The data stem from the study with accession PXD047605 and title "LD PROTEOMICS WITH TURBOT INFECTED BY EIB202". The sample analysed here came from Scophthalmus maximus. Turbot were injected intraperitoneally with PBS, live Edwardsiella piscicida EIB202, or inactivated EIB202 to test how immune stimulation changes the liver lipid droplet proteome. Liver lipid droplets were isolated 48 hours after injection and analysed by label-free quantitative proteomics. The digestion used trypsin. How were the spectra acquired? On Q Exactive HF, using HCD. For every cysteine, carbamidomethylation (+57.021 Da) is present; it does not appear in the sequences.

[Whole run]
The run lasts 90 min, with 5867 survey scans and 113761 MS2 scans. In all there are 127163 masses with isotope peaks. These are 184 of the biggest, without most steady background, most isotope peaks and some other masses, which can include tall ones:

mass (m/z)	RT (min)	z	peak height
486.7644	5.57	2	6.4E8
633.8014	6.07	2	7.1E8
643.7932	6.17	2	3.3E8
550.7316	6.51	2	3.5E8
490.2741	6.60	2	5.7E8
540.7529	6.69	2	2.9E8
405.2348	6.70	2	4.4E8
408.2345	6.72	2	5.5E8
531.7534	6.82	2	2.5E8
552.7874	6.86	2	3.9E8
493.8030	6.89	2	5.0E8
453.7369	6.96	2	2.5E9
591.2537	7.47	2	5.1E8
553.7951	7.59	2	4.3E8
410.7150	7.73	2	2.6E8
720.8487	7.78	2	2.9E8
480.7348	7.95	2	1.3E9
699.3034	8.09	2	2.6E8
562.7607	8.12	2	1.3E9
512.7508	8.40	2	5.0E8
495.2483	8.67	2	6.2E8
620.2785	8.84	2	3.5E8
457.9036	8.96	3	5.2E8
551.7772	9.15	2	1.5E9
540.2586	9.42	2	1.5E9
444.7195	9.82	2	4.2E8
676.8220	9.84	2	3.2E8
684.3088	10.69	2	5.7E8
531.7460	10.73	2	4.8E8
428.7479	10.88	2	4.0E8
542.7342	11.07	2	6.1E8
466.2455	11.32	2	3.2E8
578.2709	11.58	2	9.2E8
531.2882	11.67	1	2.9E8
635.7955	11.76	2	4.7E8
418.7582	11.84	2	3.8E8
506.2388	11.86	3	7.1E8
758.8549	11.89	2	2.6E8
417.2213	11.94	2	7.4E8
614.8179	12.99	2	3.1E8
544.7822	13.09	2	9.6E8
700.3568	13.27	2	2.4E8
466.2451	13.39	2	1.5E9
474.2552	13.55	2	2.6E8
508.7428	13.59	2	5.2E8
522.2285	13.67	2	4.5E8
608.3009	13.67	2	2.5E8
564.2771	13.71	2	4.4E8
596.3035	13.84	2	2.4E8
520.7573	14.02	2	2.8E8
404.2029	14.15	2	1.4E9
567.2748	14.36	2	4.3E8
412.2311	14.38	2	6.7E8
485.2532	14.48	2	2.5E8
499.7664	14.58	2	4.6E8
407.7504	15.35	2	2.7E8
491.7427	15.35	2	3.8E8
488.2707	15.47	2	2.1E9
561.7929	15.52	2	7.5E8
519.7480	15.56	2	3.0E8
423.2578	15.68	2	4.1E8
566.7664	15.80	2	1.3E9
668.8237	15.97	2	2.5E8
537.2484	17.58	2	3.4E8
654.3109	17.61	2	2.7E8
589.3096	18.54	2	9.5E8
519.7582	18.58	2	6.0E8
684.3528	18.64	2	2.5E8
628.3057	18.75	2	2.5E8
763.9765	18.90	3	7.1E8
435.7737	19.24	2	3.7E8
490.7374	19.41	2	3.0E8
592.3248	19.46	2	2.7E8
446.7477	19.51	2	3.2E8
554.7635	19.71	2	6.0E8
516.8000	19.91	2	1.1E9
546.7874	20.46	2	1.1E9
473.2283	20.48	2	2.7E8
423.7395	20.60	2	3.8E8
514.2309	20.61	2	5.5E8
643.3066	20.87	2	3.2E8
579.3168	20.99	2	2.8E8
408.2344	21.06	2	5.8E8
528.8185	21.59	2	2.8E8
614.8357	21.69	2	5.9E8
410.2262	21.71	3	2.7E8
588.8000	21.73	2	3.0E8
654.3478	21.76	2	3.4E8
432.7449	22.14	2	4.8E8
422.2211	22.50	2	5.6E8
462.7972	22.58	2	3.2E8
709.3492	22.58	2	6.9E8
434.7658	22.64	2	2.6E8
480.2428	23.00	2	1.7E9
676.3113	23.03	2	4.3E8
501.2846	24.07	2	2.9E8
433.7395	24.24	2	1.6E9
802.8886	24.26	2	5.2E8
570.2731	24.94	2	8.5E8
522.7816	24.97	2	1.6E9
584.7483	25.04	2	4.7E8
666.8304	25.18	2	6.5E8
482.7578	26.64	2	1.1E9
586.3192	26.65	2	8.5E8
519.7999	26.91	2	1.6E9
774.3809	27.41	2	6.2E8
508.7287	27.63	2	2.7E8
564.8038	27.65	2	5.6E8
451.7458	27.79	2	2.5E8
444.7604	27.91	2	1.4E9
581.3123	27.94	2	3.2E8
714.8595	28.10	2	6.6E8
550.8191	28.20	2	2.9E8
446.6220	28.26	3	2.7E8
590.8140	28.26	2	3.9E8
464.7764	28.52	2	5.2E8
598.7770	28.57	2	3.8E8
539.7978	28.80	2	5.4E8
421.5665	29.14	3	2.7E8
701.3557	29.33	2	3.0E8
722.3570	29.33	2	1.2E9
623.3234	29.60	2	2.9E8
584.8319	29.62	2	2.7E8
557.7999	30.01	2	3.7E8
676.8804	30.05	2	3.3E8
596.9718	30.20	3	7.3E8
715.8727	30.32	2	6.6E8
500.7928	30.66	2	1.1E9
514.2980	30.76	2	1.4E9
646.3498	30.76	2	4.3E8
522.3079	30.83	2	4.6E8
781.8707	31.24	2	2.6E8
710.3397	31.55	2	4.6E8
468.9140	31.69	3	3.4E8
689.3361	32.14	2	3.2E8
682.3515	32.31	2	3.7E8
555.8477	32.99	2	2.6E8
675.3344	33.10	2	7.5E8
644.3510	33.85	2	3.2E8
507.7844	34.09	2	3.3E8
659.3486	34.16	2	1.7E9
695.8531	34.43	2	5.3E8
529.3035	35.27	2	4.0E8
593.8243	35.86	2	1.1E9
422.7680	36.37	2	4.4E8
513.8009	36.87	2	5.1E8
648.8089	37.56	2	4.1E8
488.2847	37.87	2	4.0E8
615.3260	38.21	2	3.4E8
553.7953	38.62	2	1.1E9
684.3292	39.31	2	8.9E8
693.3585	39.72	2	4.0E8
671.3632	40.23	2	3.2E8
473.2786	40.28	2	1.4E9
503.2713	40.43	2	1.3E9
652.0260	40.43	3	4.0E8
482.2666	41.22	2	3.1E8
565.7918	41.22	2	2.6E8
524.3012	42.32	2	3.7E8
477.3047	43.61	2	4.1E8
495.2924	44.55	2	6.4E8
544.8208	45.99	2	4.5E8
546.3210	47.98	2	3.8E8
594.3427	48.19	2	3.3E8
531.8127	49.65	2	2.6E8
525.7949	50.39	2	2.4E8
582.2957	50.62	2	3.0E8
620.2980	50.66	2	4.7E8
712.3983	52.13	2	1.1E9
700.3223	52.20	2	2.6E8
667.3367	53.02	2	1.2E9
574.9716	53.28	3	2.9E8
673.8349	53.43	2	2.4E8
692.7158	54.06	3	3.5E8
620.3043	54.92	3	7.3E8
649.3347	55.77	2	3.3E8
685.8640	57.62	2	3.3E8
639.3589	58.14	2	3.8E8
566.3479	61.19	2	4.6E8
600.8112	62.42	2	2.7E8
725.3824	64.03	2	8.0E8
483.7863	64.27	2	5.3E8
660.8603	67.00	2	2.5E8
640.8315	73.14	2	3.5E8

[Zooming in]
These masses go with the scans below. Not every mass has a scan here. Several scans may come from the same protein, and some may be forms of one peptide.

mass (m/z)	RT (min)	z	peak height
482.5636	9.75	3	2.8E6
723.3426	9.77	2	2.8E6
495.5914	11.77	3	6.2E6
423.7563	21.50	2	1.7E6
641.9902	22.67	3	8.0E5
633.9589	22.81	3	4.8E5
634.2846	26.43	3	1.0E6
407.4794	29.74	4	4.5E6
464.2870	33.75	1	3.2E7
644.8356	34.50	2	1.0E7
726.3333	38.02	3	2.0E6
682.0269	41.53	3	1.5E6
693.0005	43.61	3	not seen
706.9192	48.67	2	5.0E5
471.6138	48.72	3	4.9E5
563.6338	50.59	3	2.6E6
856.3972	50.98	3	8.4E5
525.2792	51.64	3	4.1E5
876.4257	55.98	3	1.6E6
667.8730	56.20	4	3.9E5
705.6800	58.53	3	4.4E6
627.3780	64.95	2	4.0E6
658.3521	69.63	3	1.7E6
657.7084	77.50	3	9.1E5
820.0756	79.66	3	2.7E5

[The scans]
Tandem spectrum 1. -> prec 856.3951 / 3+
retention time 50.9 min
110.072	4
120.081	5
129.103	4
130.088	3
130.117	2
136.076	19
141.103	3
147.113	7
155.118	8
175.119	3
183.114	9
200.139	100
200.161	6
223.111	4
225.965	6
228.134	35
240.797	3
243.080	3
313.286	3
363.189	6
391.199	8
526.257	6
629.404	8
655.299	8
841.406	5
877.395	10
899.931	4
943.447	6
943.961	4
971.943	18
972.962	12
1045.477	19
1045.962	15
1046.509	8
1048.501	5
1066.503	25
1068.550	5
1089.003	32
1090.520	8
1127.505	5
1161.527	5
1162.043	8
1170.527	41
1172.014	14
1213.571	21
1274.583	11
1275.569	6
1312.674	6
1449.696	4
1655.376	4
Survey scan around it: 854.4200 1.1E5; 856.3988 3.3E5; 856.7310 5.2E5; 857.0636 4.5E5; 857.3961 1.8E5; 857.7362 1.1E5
Fragment assignments:
  147.113 y1 +K
  363.189 y3 +SE
  526.257 y4 +Y
  655.299 y5 +E
  841.406 y7 +SV
  1066.503 y9 +PQ
  1213.571 y10 +F
  1449.696 y12 +HV
  899.931 y15 2+ +GYE
  943.447 y16 2+ +S
  971.943 y17 2+ +G
  1045.477 y18 2+ +F
  1089.003 y19 2+ +S
  1170.527 y20 2+ +Y
  228.134 b2 +NI
  391.199 b3 +Y
  129.103 y1-H2O
  130.088 y1-NH3
  1048.501 y9-H2O
  1161.527 y20-H2O 2+
  200.139 a2
  110.072 imm(H)
  120.081 imm(F)
  136.076 imm(Y)
Top hit: NIYSFGSGYEHVFPQSVEYSEK, high, 99%
Source protein: von Willebrand factor A domain-containing protein 5A-like (LOC118298929, A0A8D2ZFH8)

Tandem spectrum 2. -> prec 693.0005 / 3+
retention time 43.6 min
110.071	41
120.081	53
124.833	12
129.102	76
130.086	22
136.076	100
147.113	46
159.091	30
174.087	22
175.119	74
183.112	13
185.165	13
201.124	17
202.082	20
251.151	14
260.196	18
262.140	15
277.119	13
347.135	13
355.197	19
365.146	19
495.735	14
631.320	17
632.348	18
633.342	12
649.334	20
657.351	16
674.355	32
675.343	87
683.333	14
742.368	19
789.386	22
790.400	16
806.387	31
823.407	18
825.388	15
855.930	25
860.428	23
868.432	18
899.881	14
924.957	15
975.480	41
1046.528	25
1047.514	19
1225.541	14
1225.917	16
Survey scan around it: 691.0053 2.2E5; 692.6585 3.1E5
Fragment assignments: none
Top hit: no peptide assigned

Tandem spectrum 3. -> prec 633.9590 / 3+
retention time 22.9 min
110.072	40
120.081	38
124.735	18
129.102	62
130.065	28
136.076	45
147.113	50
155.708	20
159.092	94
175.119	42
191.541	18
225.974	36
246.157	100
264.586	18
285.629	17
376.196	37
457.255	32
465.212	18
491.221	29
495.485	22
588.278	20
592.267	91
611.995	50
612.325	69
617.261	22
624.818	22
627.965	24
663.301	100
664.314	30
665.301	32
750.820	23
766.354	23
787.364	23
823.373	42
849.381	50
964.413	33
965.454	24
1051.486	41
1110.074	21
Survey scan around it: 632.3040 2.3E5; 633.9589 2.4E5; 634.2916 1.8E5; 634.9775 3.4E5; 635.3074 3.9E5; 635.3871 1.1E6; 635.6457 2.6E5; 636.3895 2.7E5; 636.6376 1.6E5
Fragment assignments:
  175.119 y1 +R
  376.196 y3 +SN
  491.221 y4 +D
  592.267 y5 +T
  663.301 y6 +A
  849.381 y7 +W
  964.413 y8 +D
  665.301 b6
  766.354 b7 +T
  823.373 b8 +G
  1051.486 b10 +ID
  627.965 p-H2O 3+
  110.072 imm(H)
  159.092 imm(W)
Top hit: EHNGQVTGIDWATDSNR, high, 99%
Source protein: Actin-related protein 2/3 complex subunit 1B (LOC118312871, A0A8D2ZCX3)

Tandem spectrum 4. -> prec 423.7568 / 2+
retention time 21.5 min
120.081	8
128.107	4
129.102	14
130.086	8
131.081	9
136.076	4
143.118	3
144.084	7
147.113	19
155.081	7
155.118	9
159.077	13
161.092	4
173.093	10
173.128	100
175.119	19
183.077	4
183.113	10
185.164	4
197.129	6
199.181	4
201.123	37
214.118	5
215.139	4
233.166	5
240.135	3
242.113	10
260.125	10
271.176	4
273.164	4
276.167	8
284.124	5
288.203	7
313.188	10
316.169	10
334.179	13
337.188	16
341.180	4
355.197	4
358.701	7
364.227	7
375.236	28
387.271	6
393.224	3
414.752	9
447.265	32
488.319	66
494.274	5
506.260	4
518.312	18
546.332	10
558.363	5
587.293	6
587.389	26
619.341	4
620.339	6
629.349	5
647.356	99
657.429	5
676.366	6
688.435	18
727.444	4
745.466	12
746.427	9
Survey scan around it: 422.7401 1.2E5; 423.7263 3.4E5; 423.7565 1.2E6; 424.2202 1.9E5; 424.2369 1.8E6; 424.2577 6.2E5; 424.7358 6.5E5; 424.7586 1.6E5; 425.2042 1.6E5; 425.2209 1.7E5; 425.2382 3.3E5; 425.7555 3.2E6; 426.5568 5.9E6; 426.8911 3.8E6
Fragment assignments:
  175.119 y1 +R
  288.203 y2 +L
  375.236 y3 +S
  488.319 y4 +I
  587.389 y5 +V
  688.435 y6 +T
  159.077 b2 +TG
  260.125 b3 +T
  271.176 y2-NH3
  727.444 y7-H2O
  364.227 y7-H2O 2+
  242.113 b3-H2O
  341.180 b4-H2O
  131.081 a2
  414.752 p-H2O 2+
Top hit: TGTVISLR, high, 99%
Source protein: Actin-related protein 2/3 complex subunit 1B (LOC118312871, A0A8D2ZCX3)

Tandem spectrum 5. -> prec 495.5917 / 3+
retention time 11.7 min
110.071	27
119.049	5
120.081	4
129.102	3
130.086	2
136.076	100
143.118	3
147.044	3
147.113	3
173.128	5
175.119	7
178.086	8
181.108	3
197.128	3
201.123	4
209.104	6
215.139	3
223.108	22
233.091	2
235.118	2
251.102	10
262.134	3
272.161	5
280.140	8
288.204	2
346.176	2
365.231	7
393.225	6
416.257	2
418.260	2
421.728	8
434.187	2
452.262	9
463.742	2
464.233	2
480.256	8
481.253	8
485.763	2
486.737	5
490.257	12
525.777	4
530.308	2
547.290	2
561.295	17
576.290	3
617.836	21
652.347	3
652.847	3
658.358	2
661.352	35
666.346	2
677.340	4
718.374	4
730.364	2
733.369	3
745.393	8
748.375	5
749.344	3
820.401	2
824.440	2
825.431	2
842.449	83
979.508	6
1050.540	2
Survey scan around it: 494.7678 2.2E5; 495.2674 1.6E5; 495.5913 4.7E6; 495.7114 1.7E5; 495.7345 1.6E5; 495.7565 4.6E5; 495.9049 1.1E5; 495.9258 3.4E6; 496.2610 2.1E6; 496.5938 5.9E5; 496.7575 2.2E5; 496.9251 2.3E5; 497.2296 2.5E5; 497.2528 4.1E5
Fragment assignments:
  175.119 y1 +R
  288.204 y2 +L
  416.257 y3 +Q
  530.308 y4 +N
  658.358 y5 +Q
  745.393 y6 +S
  842.449 y7 +P
  421.728 y7 2+
  979.508 y8 +H
  490.257 y8 2+
  1050.540 y9 +A
  525.777 y9 2+
  561.295 y10 2+ +A
  617.836 y11 2+ +L
  661.352 y12 2+ +S
  251.102 b2 +YS
  824.440 y7-H2O
  481.253 y8-H2O 2+
  652.347 y12-H2O 2+
  233.091 b2-H2O
  346.176 b3-H2O
  223.108 a2
  173.128 internal-SL-CO
  181.108 internal-AH-CO
  201.123 internal-SL
  209.104 internal-AH
  235.118 internal-HP
  272.161 internal-SLA
  280.140 internal-AAH
  393.225 internal-LAAH
  110.071 imm(H)
  136.076 imm(Y)
  652.847 y12-H2O 2+ iso1
Top hit: YSLAAHPSQNQLR, high, 99%
Source protein: von Willebrand factor A domain-containing protein 5A-like (LOC118298929, A0A8D2ZFH8)

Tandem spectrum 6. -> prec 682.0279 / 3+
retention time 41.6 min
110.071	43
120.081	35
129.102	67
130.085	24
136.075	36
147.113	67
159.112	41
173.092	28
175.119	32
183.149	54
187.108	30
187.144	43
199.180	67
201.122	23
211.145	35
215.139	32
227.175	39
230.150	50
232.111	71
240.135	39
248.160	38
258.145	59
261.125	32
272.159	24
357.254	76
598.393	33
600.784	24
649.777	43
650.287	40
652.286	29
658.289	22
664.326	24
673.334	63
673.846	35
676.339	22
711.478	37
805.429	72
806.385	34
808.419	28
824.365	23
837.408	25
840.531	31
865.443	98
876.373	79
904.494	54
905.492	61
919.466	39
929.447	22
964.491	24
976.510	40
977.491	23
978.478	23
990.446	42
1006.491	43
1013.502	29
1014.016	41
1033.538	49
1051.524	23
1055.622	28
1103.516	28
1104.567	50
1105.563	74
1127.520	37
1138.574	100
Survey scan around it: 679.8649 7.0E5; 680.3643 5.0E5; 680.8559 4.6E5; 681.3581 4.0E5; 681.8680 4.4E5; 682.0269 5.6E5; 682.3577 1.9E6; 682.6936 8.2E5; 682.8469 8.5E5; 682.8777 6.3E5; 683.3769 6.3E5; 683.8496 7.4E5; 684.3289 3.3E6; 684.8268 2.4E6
Fragment assignments:
  147.113 y1 +K
  357.254 y3 +PL
  598.393 y5 +LQ
  711.478 y6 +I
  840.531 y7 +E
  1055.622 y10 +GGT
  876.373 b8
  1103.516 b11 +LGG
  129.102 y1-H2O
  130.085 y1-NH3
  211.145 b2-NH3
  658.289 b13-H2O 2+
  676.339 p-NH3 3+
Top hit: KVEGM(ox)EADLGGTEILQPLK, fairly high, 90%
Source protein: von Willebrand factor A domain-containing protein 5A-like (LOC118298929, A0A8D2ZFH8)

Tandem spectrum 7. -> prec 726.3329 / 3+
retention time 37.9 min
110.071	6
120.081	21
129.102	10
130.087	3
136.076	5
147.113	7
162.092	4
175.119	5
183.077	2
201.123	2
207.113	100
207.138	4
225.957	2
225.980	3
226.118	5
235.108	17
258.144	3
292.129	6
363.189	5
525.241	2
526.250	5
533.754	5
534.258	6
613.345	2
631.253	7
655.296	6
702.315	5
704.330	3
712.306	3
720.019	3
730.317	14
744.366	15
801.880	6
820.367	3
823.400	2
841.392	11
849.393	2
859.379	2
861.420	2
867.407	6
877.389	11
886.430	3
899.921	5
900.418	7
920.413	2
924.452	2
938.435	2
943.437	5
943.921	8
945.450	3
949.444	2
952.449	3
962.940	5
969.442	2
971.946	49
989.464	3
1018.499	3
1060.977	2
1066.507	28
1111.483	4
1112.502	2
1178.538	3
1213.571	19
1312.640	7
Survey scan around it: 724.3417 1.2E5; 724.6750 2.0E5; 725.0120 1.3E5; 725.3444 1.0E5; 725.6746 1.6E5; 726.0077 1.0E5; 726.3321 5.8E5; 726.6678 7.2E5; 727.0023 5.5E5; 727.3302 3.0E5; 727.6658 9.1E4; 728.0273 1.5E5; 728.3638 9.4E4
Compared with scan 1, the neutral mass is about 390.19 Da lighter. Shared peaks include that scan's y4, y5, y7, y9, y10, y15 2+, y16 2+ and y17 2+.
Fragment assignments:
  147.113 y1 +K
  363.189 y3 +SE
  526.250 y4 +Y
  655.296 y5 +E
  841.392 y7 +SV
  969.442 y8 +Q
  1066.507 y9 +P
  533.754 y9 2+
  1213.571 y10 +F
  1312.640 y11 +V
  899.921 y15 2+
  943.437 y16 2+ +S
  971.946 y17 2+ +G
  235.108 b2 +SF
  292.129 b3 +G
  1111.483 b10
  129.102 y1-H2O
  130.087 y1-NH3
  258.144 y2-H2O
  525.241 y9-NH3 2+
  962.940 y17-H2O 2+
  207.113 a2
  226.118 internal-PQ
  110.071 imm(H)
  120.081 imm(F)
  136.076 imm(Y)
  534.258 y9 2+ iso1
  900.418 y15 2+ iso1
Top hit: SFGSGYEHVFPQSVEYSEK, high, 99%
Source protein: von Willebrand factor A domain-containing protein 5A-like (LOC118298929, A0A8D2ZFH8)

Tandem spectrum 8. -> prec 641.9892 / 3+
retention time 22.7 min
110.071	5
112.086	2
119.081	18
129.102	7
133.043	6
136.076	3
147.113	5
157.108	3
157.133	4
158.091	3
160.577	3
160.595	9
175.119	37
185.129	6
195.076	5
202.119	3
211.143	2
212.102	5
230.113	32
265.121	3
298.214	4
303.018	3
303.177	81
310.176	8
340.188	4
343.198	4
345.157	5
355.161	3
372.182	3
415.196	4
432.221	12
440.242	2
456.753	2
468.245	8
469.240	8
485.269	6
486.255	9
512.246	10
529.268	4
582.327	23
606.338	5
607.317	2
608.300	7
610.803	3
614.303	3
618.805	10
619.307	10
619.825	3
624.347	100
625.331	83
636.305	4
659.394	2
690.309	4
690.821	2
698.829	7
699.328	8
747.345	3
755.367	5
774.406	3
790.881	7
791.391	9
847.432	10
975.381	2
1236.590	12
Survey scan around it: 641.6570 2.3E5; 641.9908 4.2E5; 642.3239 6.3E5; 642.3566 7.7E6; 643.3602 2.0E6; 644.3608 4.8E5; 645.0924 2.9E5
Fragment assignments:
  147.113 y1 +K
  310.176 y2 +Y
  659.394 y5 +VHI
  774.406 y6 +D
  1236.590 y10
  618.805 y10 2+
  698.829 y11 2+ +C
  755.367 y12 2+ +L
  790.881 y13 2+ +A
  847.432 y14 2+ +I
  230.113 b2 +TQ
  343.198 b3 +I
  129.102 y1-H2O
  690.309 y11-NH3 2+
  212.102 b2-H2O
  202.119 a2
  110.071 imm(H)
  133.043 imm(C(cam))
  136.076 imm(Y)
  619.307 y10 2+ iso1
  699.328 y11 2+ iso1
Top hit: TQIALCPNNHDVHIYK selected as M+1, high, 99%
Source protein: Actin-related protein 2/3 complex subunit 1B (LOC118312871, A0A8D2ZCX3)

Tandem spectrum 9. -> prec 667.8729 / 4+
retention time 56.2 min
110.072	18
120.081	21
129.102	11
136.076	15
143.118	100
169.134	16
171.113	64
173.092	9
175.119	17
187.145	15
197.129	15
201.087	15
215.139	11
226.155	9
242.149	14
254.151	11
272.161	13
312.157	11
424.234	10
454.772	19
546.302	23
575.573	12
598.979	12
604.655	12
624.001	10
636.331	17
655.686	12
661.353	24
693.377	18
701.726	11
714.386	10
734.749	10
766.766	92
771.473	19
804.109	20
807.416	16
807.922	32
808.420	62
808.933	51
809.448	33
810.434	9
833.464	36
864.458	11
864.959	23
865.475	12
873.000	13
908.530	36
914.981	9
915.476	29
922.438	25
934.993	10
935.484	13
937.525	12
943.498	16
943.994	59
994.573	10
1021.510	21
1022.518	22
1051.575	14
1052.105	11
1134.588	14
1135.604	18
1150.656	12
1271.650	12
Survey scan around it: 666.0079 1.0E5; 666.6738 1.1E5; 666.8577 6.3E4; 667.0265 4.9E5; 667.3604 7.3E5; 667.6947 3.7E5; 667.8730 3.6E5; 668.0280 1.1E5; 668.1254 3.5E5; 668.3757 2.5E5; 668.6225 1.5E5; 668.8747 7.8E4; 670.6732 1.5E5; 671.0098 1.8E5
Fragment assignments:
  175.119 y1 +R
  771.473 y7
  908.530 y8 +H
  454.772 y8 2+
  873.000 y16 2+
  937.525 y17 2+ +E
  1051.575 y19 2+ +DL
  766.766 y21 3+ +PV
  833.464 y23 3+ +AE
  171.113 b2 +AV
  242.149 b3 +A
  143.118 a2
  312.157 internal-PVD
  110.072 imm(H)
Top hit: AVAEPVDLEKPISTNPVHAVDVVLR, fairly high, 90%
Source protein: Protein argonaute-3 (EIF2C3, A0A6A4RYQ1)
Further peaks fit a co-eluting peptide: LGTLTEIHLVDNFGNTVR (3+), giving b3 272.161, y5 546.302, b8 865.475, y8 922.438, y9 1021.510, y10 1134.588, y11 1271.650

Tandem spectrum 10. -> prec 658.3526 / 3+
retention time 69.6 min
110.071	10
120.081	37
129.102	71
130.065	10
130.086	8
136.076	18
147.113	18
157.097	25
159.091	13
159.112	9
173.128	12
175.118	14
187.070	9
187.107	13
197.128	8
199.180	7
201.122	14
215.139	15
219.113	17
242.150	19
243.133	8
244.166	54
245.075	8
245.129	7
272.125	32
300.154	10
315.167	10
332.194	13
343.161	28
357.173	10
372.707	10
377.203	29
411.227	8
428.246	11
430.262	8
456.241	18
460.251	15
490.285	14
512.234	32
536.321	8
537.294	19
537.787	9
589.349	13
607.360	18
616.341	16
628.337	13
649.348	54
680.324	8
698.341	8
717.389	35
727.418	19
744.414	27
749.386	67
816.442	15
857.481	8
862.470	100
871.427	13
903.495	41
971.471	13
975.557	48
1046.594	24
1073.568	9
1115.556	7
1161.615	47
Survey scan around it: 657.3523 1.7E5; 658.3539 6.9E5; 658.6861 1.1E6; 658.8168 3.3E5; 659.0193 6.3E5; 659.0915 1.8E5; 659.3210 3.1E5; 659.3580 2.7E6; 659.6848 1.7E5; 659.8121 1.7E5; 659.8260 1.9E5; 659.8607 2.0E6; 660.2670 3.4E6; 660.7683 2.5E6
Fragment assignments:
  147.113 y1 +K
  244.166 y2 +P
  430.262 y4 +SV
  616.341 y5 +W
  717.389 y6 +T
  816.442 y7 +V
  903.495 y8 +S
  219.113 b2 +FA
  332.194 b3 +L
  460.251 b4 +Q
  628.337 b6 +PA
  727.418 b7 +V
  971.471 b9 +ED
  129.102 y1-H2O
  130.086 y1-NH3
  300.154 internal-AVE
  512.234 internal-PAVED
  120.081 imm(F)
  159.091 imm(W)
Top hit: FALQPAVEDVSVTWSVPK, high, 99%
Source protein: von Willebrand factor A domain-containing protein 5A-like (LOC118298929, A0A8D2ZFH8)

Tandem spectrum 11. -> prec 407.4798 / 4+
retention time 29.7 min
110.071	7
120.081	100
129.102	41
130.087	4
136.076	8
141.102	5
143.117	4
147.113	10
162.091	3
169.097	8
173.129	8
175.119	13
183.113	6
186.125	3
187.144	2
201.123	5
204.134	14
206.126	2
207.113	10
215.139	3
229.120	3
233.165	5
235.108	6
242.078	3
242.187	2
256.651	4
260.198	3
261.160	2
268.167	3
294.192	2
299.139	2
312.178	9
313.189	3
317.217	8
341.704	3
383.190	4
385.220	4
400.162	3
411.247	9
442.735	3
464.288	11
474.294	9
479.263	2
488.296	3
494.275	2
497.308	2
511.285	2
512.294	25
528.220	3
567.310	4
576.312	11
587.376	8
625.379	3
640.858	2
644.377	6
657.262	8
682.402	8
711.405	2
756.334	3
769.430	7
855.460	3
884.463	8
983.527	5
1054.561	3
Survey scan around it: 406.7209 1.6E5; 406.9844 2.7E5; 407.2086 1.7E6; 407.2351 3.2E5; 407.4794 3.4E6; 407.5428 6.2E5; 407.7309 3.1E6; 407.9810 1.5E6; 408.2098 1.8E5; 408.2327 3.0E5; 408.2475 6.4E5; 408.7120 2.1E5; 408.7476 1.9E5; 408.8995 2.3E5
Fragment assignments:
  175.119 y1 +R
  312.178 y2 +H
  411.247 y3 +V
  206.126 y3 2+
  512.294 y4 +T
  256.651 y4 2+
  625.379 y5 +L
  313.189 y5 2+
  682.402 y6 +G
  341.704 y6 2+
  769.430 y7 +S
  385.220 y7 2+
  884.463 y8 +D
  442.735 y8 2+
  983.527 y9 +V
  1054.561 y10 +A
  576.312 y11 2+ +P
  235.108 b2 +FS
  644.377 b6
  567.310 y11-H2O 2+
  207.113 a2
  141.102 internal-PA-CO
  169.097 internal-PA
  173.129 internal-SL-CO
  183.113 internal-SL-H2O
  187.144 internal-LT-CO
  201.123 internal-SL
  215.139 internal-LT
  242.187 internal-LK
  268.167 internal-PAV
  383.190 internal-PAVD
  110.071 imm(H)
  120.081 imm(F)
Top hit: FSLKPAVDSGLTVHR, high, 99%
Source protein: von Willebrand factor A domain-containing protein 5A-like (LOC118298929, A0A8D2ZFH8)

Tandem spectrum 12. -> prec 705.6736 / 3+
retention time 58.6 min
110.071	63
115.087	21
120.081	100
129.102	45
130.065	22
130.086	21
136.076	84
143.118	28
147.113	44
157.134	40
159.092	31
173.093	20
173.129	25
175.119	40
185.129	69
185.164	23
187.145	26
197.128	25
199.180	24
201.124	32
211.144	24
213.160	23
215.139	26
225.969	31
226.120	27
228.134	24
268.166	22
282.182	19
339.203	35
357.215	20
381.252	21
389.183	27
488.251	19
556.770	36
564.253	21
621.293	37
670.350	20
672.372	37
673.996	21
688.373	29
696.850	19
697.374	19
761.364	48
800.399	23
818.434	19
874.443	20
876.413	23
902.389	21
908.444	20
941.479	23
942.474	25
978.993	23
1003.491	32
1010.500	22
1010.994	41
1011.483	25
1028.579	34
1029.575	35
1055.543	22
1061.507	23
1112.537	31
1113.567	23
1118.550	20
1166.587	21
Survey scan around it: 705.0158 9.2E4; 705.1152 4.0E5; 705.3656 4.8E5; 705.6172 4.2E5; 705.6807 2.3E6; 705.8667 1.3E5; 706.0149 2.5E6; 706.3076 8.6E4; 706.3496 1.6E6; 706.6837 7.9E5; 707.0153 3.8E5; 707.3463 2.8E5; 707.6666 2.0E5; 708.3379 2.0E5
Fragment assignments:
  147.113 y1 +K
  902.389 y7
  1112.537 y9 +PI
  556.770 y9 2+
  621.293 y10 2+ +E
  761.364 b6
  874.443 b7 +L
  1003.491 b8 +E
  129.102 y1-H2O
  130.086 y1-NH3
  110.071 imm(H)
  120.081 imm(F)
  136.076 imm(Y)
  159.092 imm(W)
Top hit: (ac)-AYHSFLLEPISCHAWNK, low, 45% / none of these, low, 55%
Source protein: Actin-related protein 2/3 complex subunit 1B (LOC118312871, A0A8D2ZCX3), if the peptide is right

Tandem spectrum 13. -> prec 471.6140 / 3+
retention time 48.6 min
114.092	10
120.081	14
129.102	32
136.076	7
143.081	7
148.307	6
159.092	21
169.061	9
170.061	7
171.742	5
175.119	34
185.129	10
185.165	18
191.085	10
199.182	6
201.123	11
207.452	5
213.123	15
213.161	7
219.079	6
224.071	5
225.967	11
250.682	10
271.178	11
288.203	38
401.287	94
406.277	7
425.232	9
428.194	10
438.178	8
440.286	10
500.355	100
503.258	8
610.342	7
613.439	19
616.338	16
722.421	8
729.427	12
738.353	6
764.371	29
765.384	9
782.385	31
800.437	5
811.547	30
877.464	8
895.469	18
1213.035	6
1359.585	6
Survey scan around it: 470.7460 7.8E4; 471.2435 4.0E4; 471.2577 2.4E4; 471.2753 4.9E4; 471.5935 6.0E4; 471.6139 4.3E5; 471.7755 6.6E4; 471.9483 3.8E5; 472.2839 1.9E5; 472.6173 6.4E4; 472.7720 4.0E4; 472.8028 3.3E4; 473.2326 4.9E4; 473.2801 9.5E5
Fragment assignments:
  175.119 y1 +R
  288.203 y2 +L
  401.287 y3 +I
  500.355 y4 +V
  250.682 y4 2+
  613.439 y5 +L
  811.547 y7 +PT
  406.277 y7 2+
  271.178 y2-NH3
  169.061 b2-H2O
  782.385 b7-H2O
  895.469 b8-H2O
  185.165 internal-LV-CO
  213.161 internal-LV
  440.286 internal-KPTL
  159.092 imm(W)
Top hit: EGTWKPTLVILR, high, 99%
Source protein: Actin-related protein 2/3 complex subunit 1B (LOC118312871, A0A8D2ZCX3)

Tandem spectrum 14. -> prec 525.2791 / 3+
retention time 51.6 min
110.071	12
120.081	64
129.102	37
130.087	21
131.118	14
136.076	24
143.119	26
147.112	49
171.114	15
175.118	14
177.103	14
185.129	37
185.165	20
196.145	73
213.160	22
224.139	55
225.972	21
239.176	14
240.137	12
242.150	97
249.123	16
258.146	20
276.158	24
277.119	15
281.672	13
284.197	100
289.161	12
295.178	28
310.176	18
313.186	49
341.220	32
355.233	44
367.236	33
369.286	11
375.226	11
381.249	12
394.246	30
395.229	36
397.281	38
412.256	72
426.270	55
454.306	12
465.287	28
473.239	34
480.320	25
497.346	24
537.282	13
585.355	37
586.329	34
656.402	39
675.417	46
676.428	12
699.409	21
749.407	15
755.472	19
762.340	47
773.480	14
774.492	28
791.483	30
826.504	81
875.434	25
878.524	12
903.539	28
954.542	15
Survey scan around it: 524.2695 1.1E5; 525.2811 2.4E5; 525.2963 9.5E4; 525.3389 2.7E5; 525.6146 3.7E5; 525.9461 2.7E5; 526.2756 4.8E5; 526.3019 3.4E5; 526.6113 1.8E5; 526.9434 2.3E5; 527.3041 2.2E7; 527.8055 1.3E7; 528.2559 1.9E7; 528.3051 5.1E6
Fragment assignments:
  147.112 y1 +K
  310.176 y2 +Y
  473.239 y3 +Y
  586.329 y4 +I
  699.409 y5 +L
  762.340 b6
  875.434 b7 +L
  129.102 y1-H2O
  130.087 y1-NH3
  120.081 imm(F)
  136.076 imm(Y)
Top hit: FDRDVELLIYYK, high, 99%
Source protein: von Willebrand factor A domain-containing protein 5A-like (LOC118298929, A0A8D2ZFH8)

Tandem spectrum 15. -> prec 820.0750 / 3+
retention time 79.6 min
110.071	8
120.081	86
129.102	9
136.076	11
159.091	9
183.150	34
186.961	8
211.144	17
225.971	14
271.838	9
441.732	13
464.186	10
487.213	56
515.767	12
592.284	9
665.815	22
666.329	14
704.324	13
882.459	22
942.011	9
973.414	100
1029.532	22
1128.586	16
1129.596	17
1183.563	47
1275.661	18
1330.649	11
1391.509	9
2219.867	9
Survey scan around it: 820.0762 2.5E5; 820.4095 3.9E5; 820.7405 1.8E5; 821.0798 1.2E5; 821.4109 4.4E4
Fragment assignments:
  704.324 y6
  973.414 y9 +PGD
  487.213 y9 2+
  1183.563 y11 +PL
  592.284 y11 2+
  1330.649 y12 +F
  665.815 y12 2+
  882.459 b8
  441.732 b8 2+
  1029.532 b9 +F
  1128.586 b10 +V
  1275.661 b11 +F
  183.150 internal-PI-CO
  211.144 internal-PI
  110.071 imm(H)
  120.081 imm(F)
  1129.596 b10 iso1
Top hit: EDKPIEAVFVFPLPGDAAVCHF, fairly high, 90%
Source protein: von Willebrand factor A domain-containing protein 5A-like (LOC118298929, A0A8D2ZFH8)

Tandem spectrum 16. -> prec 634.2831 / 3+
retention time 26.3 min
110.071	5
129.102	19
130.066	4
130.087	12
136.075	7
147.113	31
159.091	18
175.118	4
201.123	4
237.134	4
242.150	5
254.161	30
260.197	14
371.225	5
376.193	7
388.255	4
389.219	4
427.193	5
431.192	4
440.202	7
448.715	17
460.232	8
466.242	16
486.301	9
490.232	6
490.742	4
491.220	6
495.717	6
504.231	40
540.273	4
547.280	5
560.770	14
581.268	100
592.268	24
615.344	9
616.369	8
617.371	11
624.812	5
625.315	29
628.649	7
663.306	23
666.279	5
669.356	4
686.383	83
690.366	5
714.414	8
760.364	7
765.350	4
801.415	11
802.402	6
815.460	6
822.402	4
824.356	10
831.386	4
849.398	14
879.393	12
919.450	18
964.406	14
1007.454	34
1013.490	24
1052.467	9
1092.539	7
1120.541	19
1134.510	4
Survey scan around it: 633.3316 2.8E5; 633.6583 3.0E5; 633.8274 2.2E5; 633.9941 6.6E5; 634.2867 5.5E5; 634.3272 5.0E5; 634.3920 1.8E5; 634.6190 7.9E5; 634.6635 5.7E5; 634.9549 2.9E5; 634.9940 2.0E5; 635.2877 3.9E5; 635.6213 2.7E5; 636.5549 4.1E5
Against scan 3, the neutral mass is about 0.97 Da heavier. Shared peaks include scan 3's y1, y3, y4, y5, y6, y7 and y8. Moved by the same mass: that scan's b6 to 666.279, b8 to 824.356, b10 to 1052.467.
Fragment assignments:
  175.118 y1 +R
  376.193 y3 +SN
  491.220 y4 +D
  592.268 y5 +T
  663.306 y6 +A
  849.398 y7 +W
  964.406 y8 +D
  1134.510 y10 +GI
  760.364 y14 2+
  666.279 b6
  824.356 b8 +TG
  1052.467 b10 +ID
  831.386 y7-H2O
  110.071 imm(H)
  159.091 imm(W)
Top hit: EHN(deam)GQVTGIDWATDSNR, fairly high, 90%
Source protein: Actin-related protein 2/3 complex subunit 1B (LOC118312871, A0A8D2ZCX3)

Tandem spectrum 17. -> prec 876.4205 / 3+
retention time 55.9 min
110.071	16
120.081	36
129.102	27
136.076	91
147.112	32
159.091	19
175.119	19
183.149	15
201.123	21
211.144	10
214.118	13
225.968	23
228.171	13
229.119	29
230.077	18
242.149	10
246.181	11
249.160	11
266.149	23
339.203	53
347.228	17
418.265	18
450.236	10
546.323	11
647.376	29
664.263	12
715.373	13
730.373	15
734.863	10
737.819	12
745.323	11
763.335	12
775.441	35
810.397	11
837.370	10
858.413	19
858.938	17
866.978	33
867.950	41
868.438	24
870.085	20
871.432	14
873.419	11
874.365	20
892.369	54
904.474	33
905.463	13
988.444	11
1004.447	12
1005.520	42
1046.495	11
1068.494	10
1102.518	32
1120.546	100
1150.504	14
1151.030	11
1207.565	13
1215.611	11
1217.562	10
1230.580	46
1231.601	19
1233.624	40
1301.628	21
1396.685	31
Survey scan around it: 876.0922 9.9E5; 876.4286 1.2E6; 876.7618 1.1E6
Fragment assignments:
  147.112 y1 +K
  246.181 y2 +V
  347.228 y3 +T
  418.265 y4 +A
  546.323 y5 +Q
  647.376 y6 +T
  775.441 y7 +Q
  904.474 y8 +E
  1005.520 y9 +T
  1120.546 y10 +D
  1233.624 y11 +L
  1396.685 y12 +Y
  867.950 y15 2+ +PLQ
  229.119 b2 +VE
  763.335 b7
  892.369 b8 +E
  1102.518 b10 +PL
  1230.580 b11 +Q
  129.102 y1-H2O
  228.171 y2-H2O
  1215.611 y11-H2O
  858.938 y15-H2O 2+
  745.323 b7-H2O
  874.365 b8-H2O
  201.123 a2
  870.085 p-H2O 3+
  183.149 internal-PL-CO
  211.144 internal-PL
  242.149 internal-LQ
  339.203 internal-PLQ
  730.373 internal-PLQYLD
  136.076 imm(Y)
Top hit: VESSCSLEPLQYLDTEQTQATVK selected as M+1, fairly high, 90% / VESSCSLEPLQ(deam)YLDTEQTQATVK, very low, 5%
Source protein: von Willebrand factor A domain-containing protein 5A-like (LOC118298929, A0A8D2ZFH8)

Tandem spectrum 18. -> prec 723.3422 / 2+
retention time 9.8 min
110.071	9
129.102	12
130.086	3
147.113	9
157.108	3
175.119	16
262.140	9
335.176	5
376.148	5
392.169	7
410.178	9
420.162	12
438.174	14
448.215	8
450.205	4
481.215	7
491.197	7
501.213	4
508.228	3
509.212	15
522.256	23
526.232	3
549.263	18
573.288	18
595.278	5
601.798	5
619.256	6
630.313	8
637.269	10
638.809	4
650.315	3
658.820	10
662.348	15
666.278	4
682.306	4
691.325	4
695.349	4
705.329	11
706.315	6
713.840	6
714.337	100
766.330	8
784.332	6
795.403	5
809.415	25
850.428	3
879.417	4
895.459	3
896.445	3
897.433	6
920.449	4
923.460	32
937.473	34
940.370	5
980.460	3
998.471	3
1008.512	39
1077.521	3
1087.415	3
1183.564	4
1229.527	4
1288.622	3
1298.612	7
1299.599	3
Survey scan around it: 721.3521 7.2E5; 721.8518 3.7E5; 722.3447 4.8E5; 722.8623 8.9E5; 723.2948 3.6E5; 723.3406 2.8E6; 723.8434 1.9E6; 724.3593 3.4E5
Fragment assignments:
  175.119 y1 +R
  448.215 y4 +GTD
  549.263 y5 +T
  662.348 y6 +I
  809.415 y7 +F
  937.473 y8 +Q
  1008.512 y9 +A
  573.288 y10 2+ +H
  601.798 y11 2+ +G
  630.313 y12 2+ +G
  658.820 y13 2+ +G
  438.174 b5
  509.212 b6 +A
  637.269 b7 +Q
  784.332 b8 +F
  998.471 b10 +IT
  157.108 y1-H2O
  920.449 y8-NH3
  1298.612 y13-H2O
  1299.599 y13-NH3
  650.315 y13-NH3 2+
  420.162 b5-H2O
  491.197 b6-H2O
  619.256 b7-H2O
  766.330 b8-H2O
  879.417 b9-H2O
  980.460 b10-H2O
  410.178 a5
  481.215 a6
  714.337 p-H2O 2+
  110.071 imm(H)
Top hit: EGGGHAQFITGTDR, high, 99%
Source protein: von Willebrand factor A domain-containing protein 5A-like (LOC118298929, A0A8D2ZFH8)

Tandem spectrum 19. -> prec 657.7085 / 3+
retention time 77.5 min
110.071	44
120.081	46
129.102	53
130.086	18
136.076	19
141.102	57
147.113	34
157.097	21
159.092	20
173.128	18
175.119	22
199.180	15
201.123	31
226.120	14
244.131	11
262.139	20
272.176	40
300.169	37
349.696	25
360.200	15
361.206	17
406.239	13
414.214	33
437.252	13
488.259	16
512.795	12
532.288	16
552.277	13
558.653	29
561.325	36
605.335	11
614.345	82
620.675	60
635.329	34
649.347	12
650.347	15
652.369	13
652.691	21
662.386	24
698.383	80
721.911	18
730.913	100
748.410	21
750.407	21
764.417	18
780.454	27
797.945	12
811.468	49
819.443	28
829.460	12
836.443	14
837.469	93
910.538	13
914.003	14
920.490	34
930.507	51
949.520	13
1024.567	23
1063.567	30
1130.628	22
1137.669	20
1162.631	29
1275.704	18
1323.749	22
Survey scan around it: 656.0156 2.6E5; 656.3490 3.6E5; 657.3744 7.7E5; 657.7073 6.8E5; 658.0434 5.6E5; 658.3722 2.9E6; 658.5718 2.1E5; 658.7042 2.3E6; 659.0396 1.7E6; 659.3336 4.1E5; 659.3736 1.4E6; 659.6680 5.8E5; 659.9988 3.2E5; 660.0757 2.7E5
Fragment assignments:
  175.119 y1 +R
  360.200 y3 +GQ
  488.259 y4 +Q
  635.329 y5 +F
  748.410 y6 +I
  819.443 y7 +A
  920.490 y8 +T
  1130.628 y10 +PI
  614.345 y11 2+ +P
  157.097 b2 +GV
  244.131 b3 +S
  605.335 y11-H2O 2+
  649.347 y12-NH3 2+
  226.120 b3-H2O
  129.102 a2
  120.081 imm(F)
Top hit: GVSVTVLSPPITAIFQGQR selected as M+1, low, 50% / GVSVTVLSPPITALFQGQR selected as M+1, low, 50%
Source protein: von Willebrand factor A domain-containing protein 5A-like (LOC118298929, A0A8D2ZFH8)

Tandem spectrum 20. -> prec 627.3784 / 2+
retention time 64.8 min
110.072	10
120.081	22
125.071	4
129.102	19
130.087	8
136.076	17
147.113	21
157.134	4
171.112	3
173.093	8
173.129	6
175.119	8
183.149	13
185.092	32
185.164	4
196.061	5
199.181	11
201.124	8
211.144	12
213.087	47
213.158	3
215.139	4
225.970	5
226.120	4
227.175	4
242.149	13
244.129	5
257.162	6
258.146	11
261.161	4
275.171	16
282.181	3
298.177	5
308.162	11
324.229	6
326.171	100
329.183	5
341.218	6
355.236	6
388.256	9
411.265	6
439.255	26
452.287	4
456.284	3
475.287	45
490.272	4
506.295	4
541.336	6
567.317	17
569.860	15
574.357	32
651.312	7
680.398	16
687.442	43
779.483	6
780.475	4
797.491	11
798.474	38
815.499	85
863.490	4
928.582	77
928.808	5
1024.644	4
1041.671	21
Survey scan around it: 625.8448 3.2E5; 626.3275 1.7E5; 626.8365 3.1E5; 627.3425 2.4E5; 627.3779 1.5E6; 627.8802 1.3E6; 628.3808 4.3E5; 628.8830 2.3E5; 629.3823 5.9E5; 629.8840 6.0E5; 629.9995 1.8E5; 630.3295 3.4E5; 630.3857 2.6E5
Fragment assignments:
  147.113 y1 +K
  275.171 y2 +Q
  388.256 y3 +L
  475.287 y4 +S
  574.357 y5 +V
  687.442 y6 +L
  815.499 y7 +Q
  928.582 y8 +L
  1041.671 y9 +L
  569.860 y10 2+ +P
  213.087 b2 +DP
  326.171 b3 +L
  439.255 b4 +L
  567.317 b5 +Q
  680.398 b6 +L
  129.102 y1-H2O
  130.087 y1-NH3
  257.162 y2-H2O
  258.146 y2-NH3
  797.491 y7-H2O
  798.474 y7-NH3
  456.284 y8-NH3 2+
  1024.644 y9-NH3
  308.162 b3-H2O
  185.092 a2
  298.177 a3
  173.129 internal-SL-CO
  183.149 internal-PL-CO
  185.164 internal-LV-CO
  199.181 internal-LL-CO
  201.124 internal-SL
  211.144 internal-PL
  213.158 internal-LV
  227.175 internal-LL
  242.149 internal-LQ
  324.229 internal-PLL
  329.183 internal-SLQ
  341.218 internal-QLV
  355.236 internal-LLQ
  452.287 internal-PLLQ
Top hit: DPLLQLVSLQK, high, 99%
Source protein: von Willebrand factor A domain-containing protein 5A-like (LOC118298929, A0A8D2ZFH8)

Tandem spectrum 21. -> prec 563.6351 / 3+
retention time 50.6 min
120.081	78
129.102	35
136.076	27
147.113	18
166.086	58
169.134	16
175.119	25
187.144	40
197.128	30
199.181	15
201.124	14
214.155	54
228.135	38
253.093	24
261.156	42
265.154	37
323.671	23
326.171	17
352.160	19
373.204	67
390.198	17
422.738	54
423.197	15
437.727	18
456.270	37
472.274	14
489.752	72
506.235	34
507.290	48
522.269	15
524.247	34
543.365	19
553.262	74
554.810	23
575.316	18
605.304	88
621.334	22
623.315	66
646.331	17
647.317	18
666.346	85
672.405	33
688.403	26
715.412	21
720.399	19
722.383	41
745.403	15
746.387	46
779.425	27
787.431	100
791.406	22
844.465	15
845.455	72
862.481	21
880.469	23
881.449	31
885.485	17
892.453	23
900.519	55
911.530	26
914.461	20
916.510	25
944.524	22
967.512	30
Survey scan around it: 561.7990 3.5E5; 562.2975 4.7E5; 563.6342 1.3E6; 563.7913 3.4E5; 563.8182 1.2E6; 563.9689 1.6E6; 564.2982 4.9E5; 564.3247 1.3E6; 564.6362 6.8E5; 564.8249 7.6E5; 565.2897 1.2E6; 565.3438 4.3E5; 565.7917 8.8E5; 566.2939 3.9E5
Fragment assignments:
  147.113 y1 +K
  261.156 y2 +N
  390.198 y3 +E
  553.262 y4 +Y
  666.346 y5 +L
  779.425 y6 +L
  967.512 y8 +ST
  787.431 y14 2+
  253.093 b2 +DH
  352.160 b3 +V
  423.197 b4 +A
  524.247 b5 +T
  623.315 b6 +V
  722.383 b7 +V
  129.102 y1-H2O
  506.235 b5-H2O
  605.304 b6-H2O
  791.406 b8-H2O
  892.453 b9-H2O
  136.076 imm(Y)
Top hit: DHVATVVSTLLYENK, high, 99%
Source protein: von Willebrand factor A domain-containing protein 5A-like (LOC118298929, A0A8D2ZFH8)
Further peaks fit a co-eluting peptide: GGIIDEAALLR (2+), giving y1 175.119, b3 228.135, y5 543.365, y6 672.405, y8 900.519

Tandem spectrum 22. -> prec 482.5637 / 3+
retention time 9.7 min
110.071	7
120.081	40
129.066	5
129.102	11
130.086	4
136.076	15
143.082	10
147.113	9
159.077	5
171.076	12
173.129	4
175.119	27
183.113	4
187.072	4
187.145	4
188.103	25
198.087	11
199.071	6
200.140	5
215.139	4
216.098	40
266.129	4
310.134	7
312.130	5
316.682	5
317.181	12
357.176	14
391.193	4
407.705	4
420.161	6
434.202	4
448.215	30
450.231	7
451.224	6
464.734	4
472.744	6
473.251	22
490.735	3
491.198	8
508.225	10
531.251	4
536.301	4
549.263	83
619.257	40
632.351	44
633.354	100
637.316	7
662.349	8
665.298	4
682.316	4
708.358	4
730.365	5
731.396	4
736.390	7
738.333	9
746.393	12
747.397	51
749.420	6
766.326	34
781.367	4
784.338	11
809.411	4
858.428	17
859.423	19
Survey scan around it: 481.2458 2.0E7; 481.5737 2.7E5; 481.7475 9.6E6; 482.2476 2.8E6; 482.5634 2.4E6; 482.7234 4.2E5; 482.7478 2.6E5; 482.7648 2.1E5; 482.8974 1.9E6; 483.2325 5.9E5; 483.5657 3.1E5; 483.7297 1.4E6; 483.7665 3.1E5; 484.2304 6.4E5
The same neutral mass as scan 18, at another charge and at about the same time. The peaks in common include scan 18's b8, y1, y4, y5, y6 and y7.
Fragment assignments:
  175.119 y1 +R
  391.193 y3 +TD
  448.215 y4 +G
  549.263 y5 +T
  662.349 y6 +I
  809.411 y7 +F
  187.072 b2 +EG
  784.338 b8
  531.251 y5-H2O
  266.129 y5-H2O 2+
  420.161 b5-H2O
  491.198 b6-H2O
  619.257 b7-H2O
  310.134 b7-H2O 2+
  766.326 b8-H2O
  490.735 b10-H2O 2+
  159.077 a2
  216.098 a3
  187.145 internal-IT-CO
  215.139 internal-IT
  110.071 imm(H)
  120.081 imm(F)
Top hit: EGGGHAQFITGTDR, high, 99%
Source protein: von Willebrand factor A domain-containing protein 5A-like (LOC118298929, A0A8D2ZFH8)

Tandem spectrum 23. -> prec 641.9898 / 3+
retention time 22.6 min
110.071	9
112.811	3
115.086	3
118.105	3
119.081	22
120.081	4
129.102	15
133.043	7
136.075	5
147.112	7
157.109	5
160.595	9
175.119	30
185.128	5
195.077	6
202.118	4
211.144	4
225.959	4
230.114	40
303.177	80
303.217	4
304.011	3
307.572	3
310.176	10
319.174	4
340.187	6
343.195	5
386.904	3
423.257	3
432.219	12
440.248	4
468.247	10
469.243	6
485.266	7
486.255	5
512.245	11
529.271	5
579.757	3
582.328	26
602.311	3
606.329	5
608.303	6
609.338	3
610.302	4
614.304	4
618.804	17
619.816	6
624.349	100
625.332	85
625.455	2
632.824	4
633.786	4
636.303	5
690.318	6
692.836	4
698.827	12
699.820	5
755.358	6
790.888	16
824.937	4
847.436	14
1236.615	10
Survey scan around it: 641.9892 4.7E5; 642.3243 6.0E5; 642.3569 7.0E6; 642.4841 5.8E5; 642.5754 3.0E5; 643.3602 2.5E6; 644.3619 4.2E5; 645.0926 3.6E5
Fragment assignments:
  147.112 y1 +K
  310.176 y2 +Y
  423.257 y3 +I
  1236.615 y10
  618.804 y10 2+
  698.827 y11 2+ +C
  755.358 y12 2+ +L
  790.888 y13 2+ +A
  847.436 y14 2+ +I
  230.114 b2 +TQ
  343.195 b3 +I
  129.102 y1-H2O
  610.302 y10-NH3 2+
  690.318 y11-NH3 2+
  202.118 a2
  110.071 imm(H)
  133.043 imm(C(cam))
  136.075 imm(Y)
Top hit: TQIALCPNNHDVHIYK selected as M+1, high, 99%
Source protein: Actin-related protein 2/3 complex subunit 1B (LOC118312871, A0A8D2ZCX3)

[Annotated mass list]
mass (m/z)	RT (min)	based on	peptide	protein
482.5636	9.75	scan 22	EGGGHAQFITGTDR	von Willebrand factor A domain-containing protein 5A-like (A0A8D2ZFH8)
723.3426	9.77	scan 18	EGGGHAQFITGTDR	von Willebrand factor A domain-containing protein 5A-like (A0A8D2ZFH8)
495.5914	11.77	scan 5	YSLAAHPSQNQLR	von Willebrand factor A domain-containing protein 5A-like (A0A8D2ZFH8)
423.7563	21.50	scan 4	TGTVISLR	Actin-related protein 2/3 complex subunit 1B (A0A8D2ZCX3)
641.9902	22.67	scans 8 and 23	TQIALCPNNHDVHIYK selected as M+1	Actin-related protein 2/3 complex subunit 1B (A0A8D2ZCX3)
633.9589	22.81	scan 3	EHNGQVTGIDWATDSNR	Actin-related protein 2/3 complex subunit 1B (A0A8D2ZCX3)
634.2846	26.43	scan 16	EHN(deam)GQVTGIDWATDSNR	Actin-related protein 2/3 complex subunit 1B (A0A8D2ZCX3)
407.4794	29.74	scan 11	FSLKPAVDSGLTVHR	von Willebrand factor A domain-containing protein 5A-like (A0A8D2ZFH8)
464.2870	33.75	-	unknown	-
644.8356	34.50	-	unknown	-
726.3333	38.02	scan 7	SFGSGYEHVFPQSVEYSEK	von Willebrand factor A domain-containing protein 5A-like (A0A8D2ZFH8)
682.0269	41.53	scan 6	KVEGM(ox)EADLGGTEILQPLK	von Willebrand factor A domain-containing protein 5A-like (A0A8D2ZFH8)
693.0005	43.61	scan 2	unknown	-
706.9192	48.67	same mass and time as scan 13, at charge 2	EGTWKPTLVILR	Actin-related protein 2/3 complex subunit 1B (A0A8D2ZCX3)
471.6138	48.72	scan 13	EGTWKPTLVILR	Actin-related protein 2/3 complex subunit 1B (A0A8D2ZCX3)
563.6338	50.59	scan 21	DHVATVVSTLLYENK	von Willebrand factor A domain-containing protein 5A-like (A0A8D2ZFH8)
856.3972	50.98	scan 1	NIYSFGSGYEHVFPQSVEYSEK	von Willebrand factor A domain-containing protein 5A-like (A0A8D2ZFH8)
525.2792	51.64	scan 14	FDRDVELLIYYK	von Willebrand factor A domain-containing protein 5A-like (A0A8D2ZFH8)
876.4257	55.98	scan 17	VESSCSLEPLQYLDTEQTQATVK selected as M+1	von Willebrand factor A domain-containing protein 5A-like (A0A8D2ZFH8)
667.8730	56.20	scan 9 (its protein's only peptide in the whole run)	AVAEPVDLEKPISTNPVHAVDVVLR	EIF2C3 (rests on one peptide)
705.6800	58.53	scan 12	(ac)-AYHSFLLEPISCHAWNK (only a guess)	Actin-related protein 2/3 complex subunit 1B (A0A8D2ZCX3), if the peptide is right
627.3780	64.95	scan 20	DPLLQLVSLQK	von Willebrand factor A domain-containing protein 5A-like (A0A8D2ZFH8)
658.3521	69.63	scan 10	FALQPAVEDVSVTWSVPK	von Willebrand factor A domain-containing protein 5A-like (A0A8D2ZFH8)
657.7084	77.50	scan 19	GVSVTVLSPPITAIFQGQR selected as M+1 (I or L uncertain)	von Willebrand factor A domain-containing protein 5A-like (A0A8D2ZFH8)
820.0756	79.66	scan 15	EDKPIEAVFVFPLPGDAAVCHF	von Willebrand factor A domain-containing protein 5A-like (A0A8D2ZFH8)

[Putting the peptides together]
- Scans 1, 5, 6, 7, 10, 11, 14, 15, 17, 18, 19, 20, 21 and 22: 13 peptides of von Willebrand factor A domain-containing protein 5A-like (LOC118298929, A0A8D2ZFH8). These scans cover residues 109-145, 273-295, 302-313, 407-428, 436-454, 516-529, 540-576, 599-626 and 814-824 of its 920 residues.
- Scans 3, 4, 8, 13, 16 and 23: 4 peptides of Actin-related protein 2/3 complex subunit 1B (LOC118312871, A0A8D2ZCX3). These scans cover residues 21-36, 50-66, 83-94 and 249-256 of its 387 residues. Scan 12 may belong here too.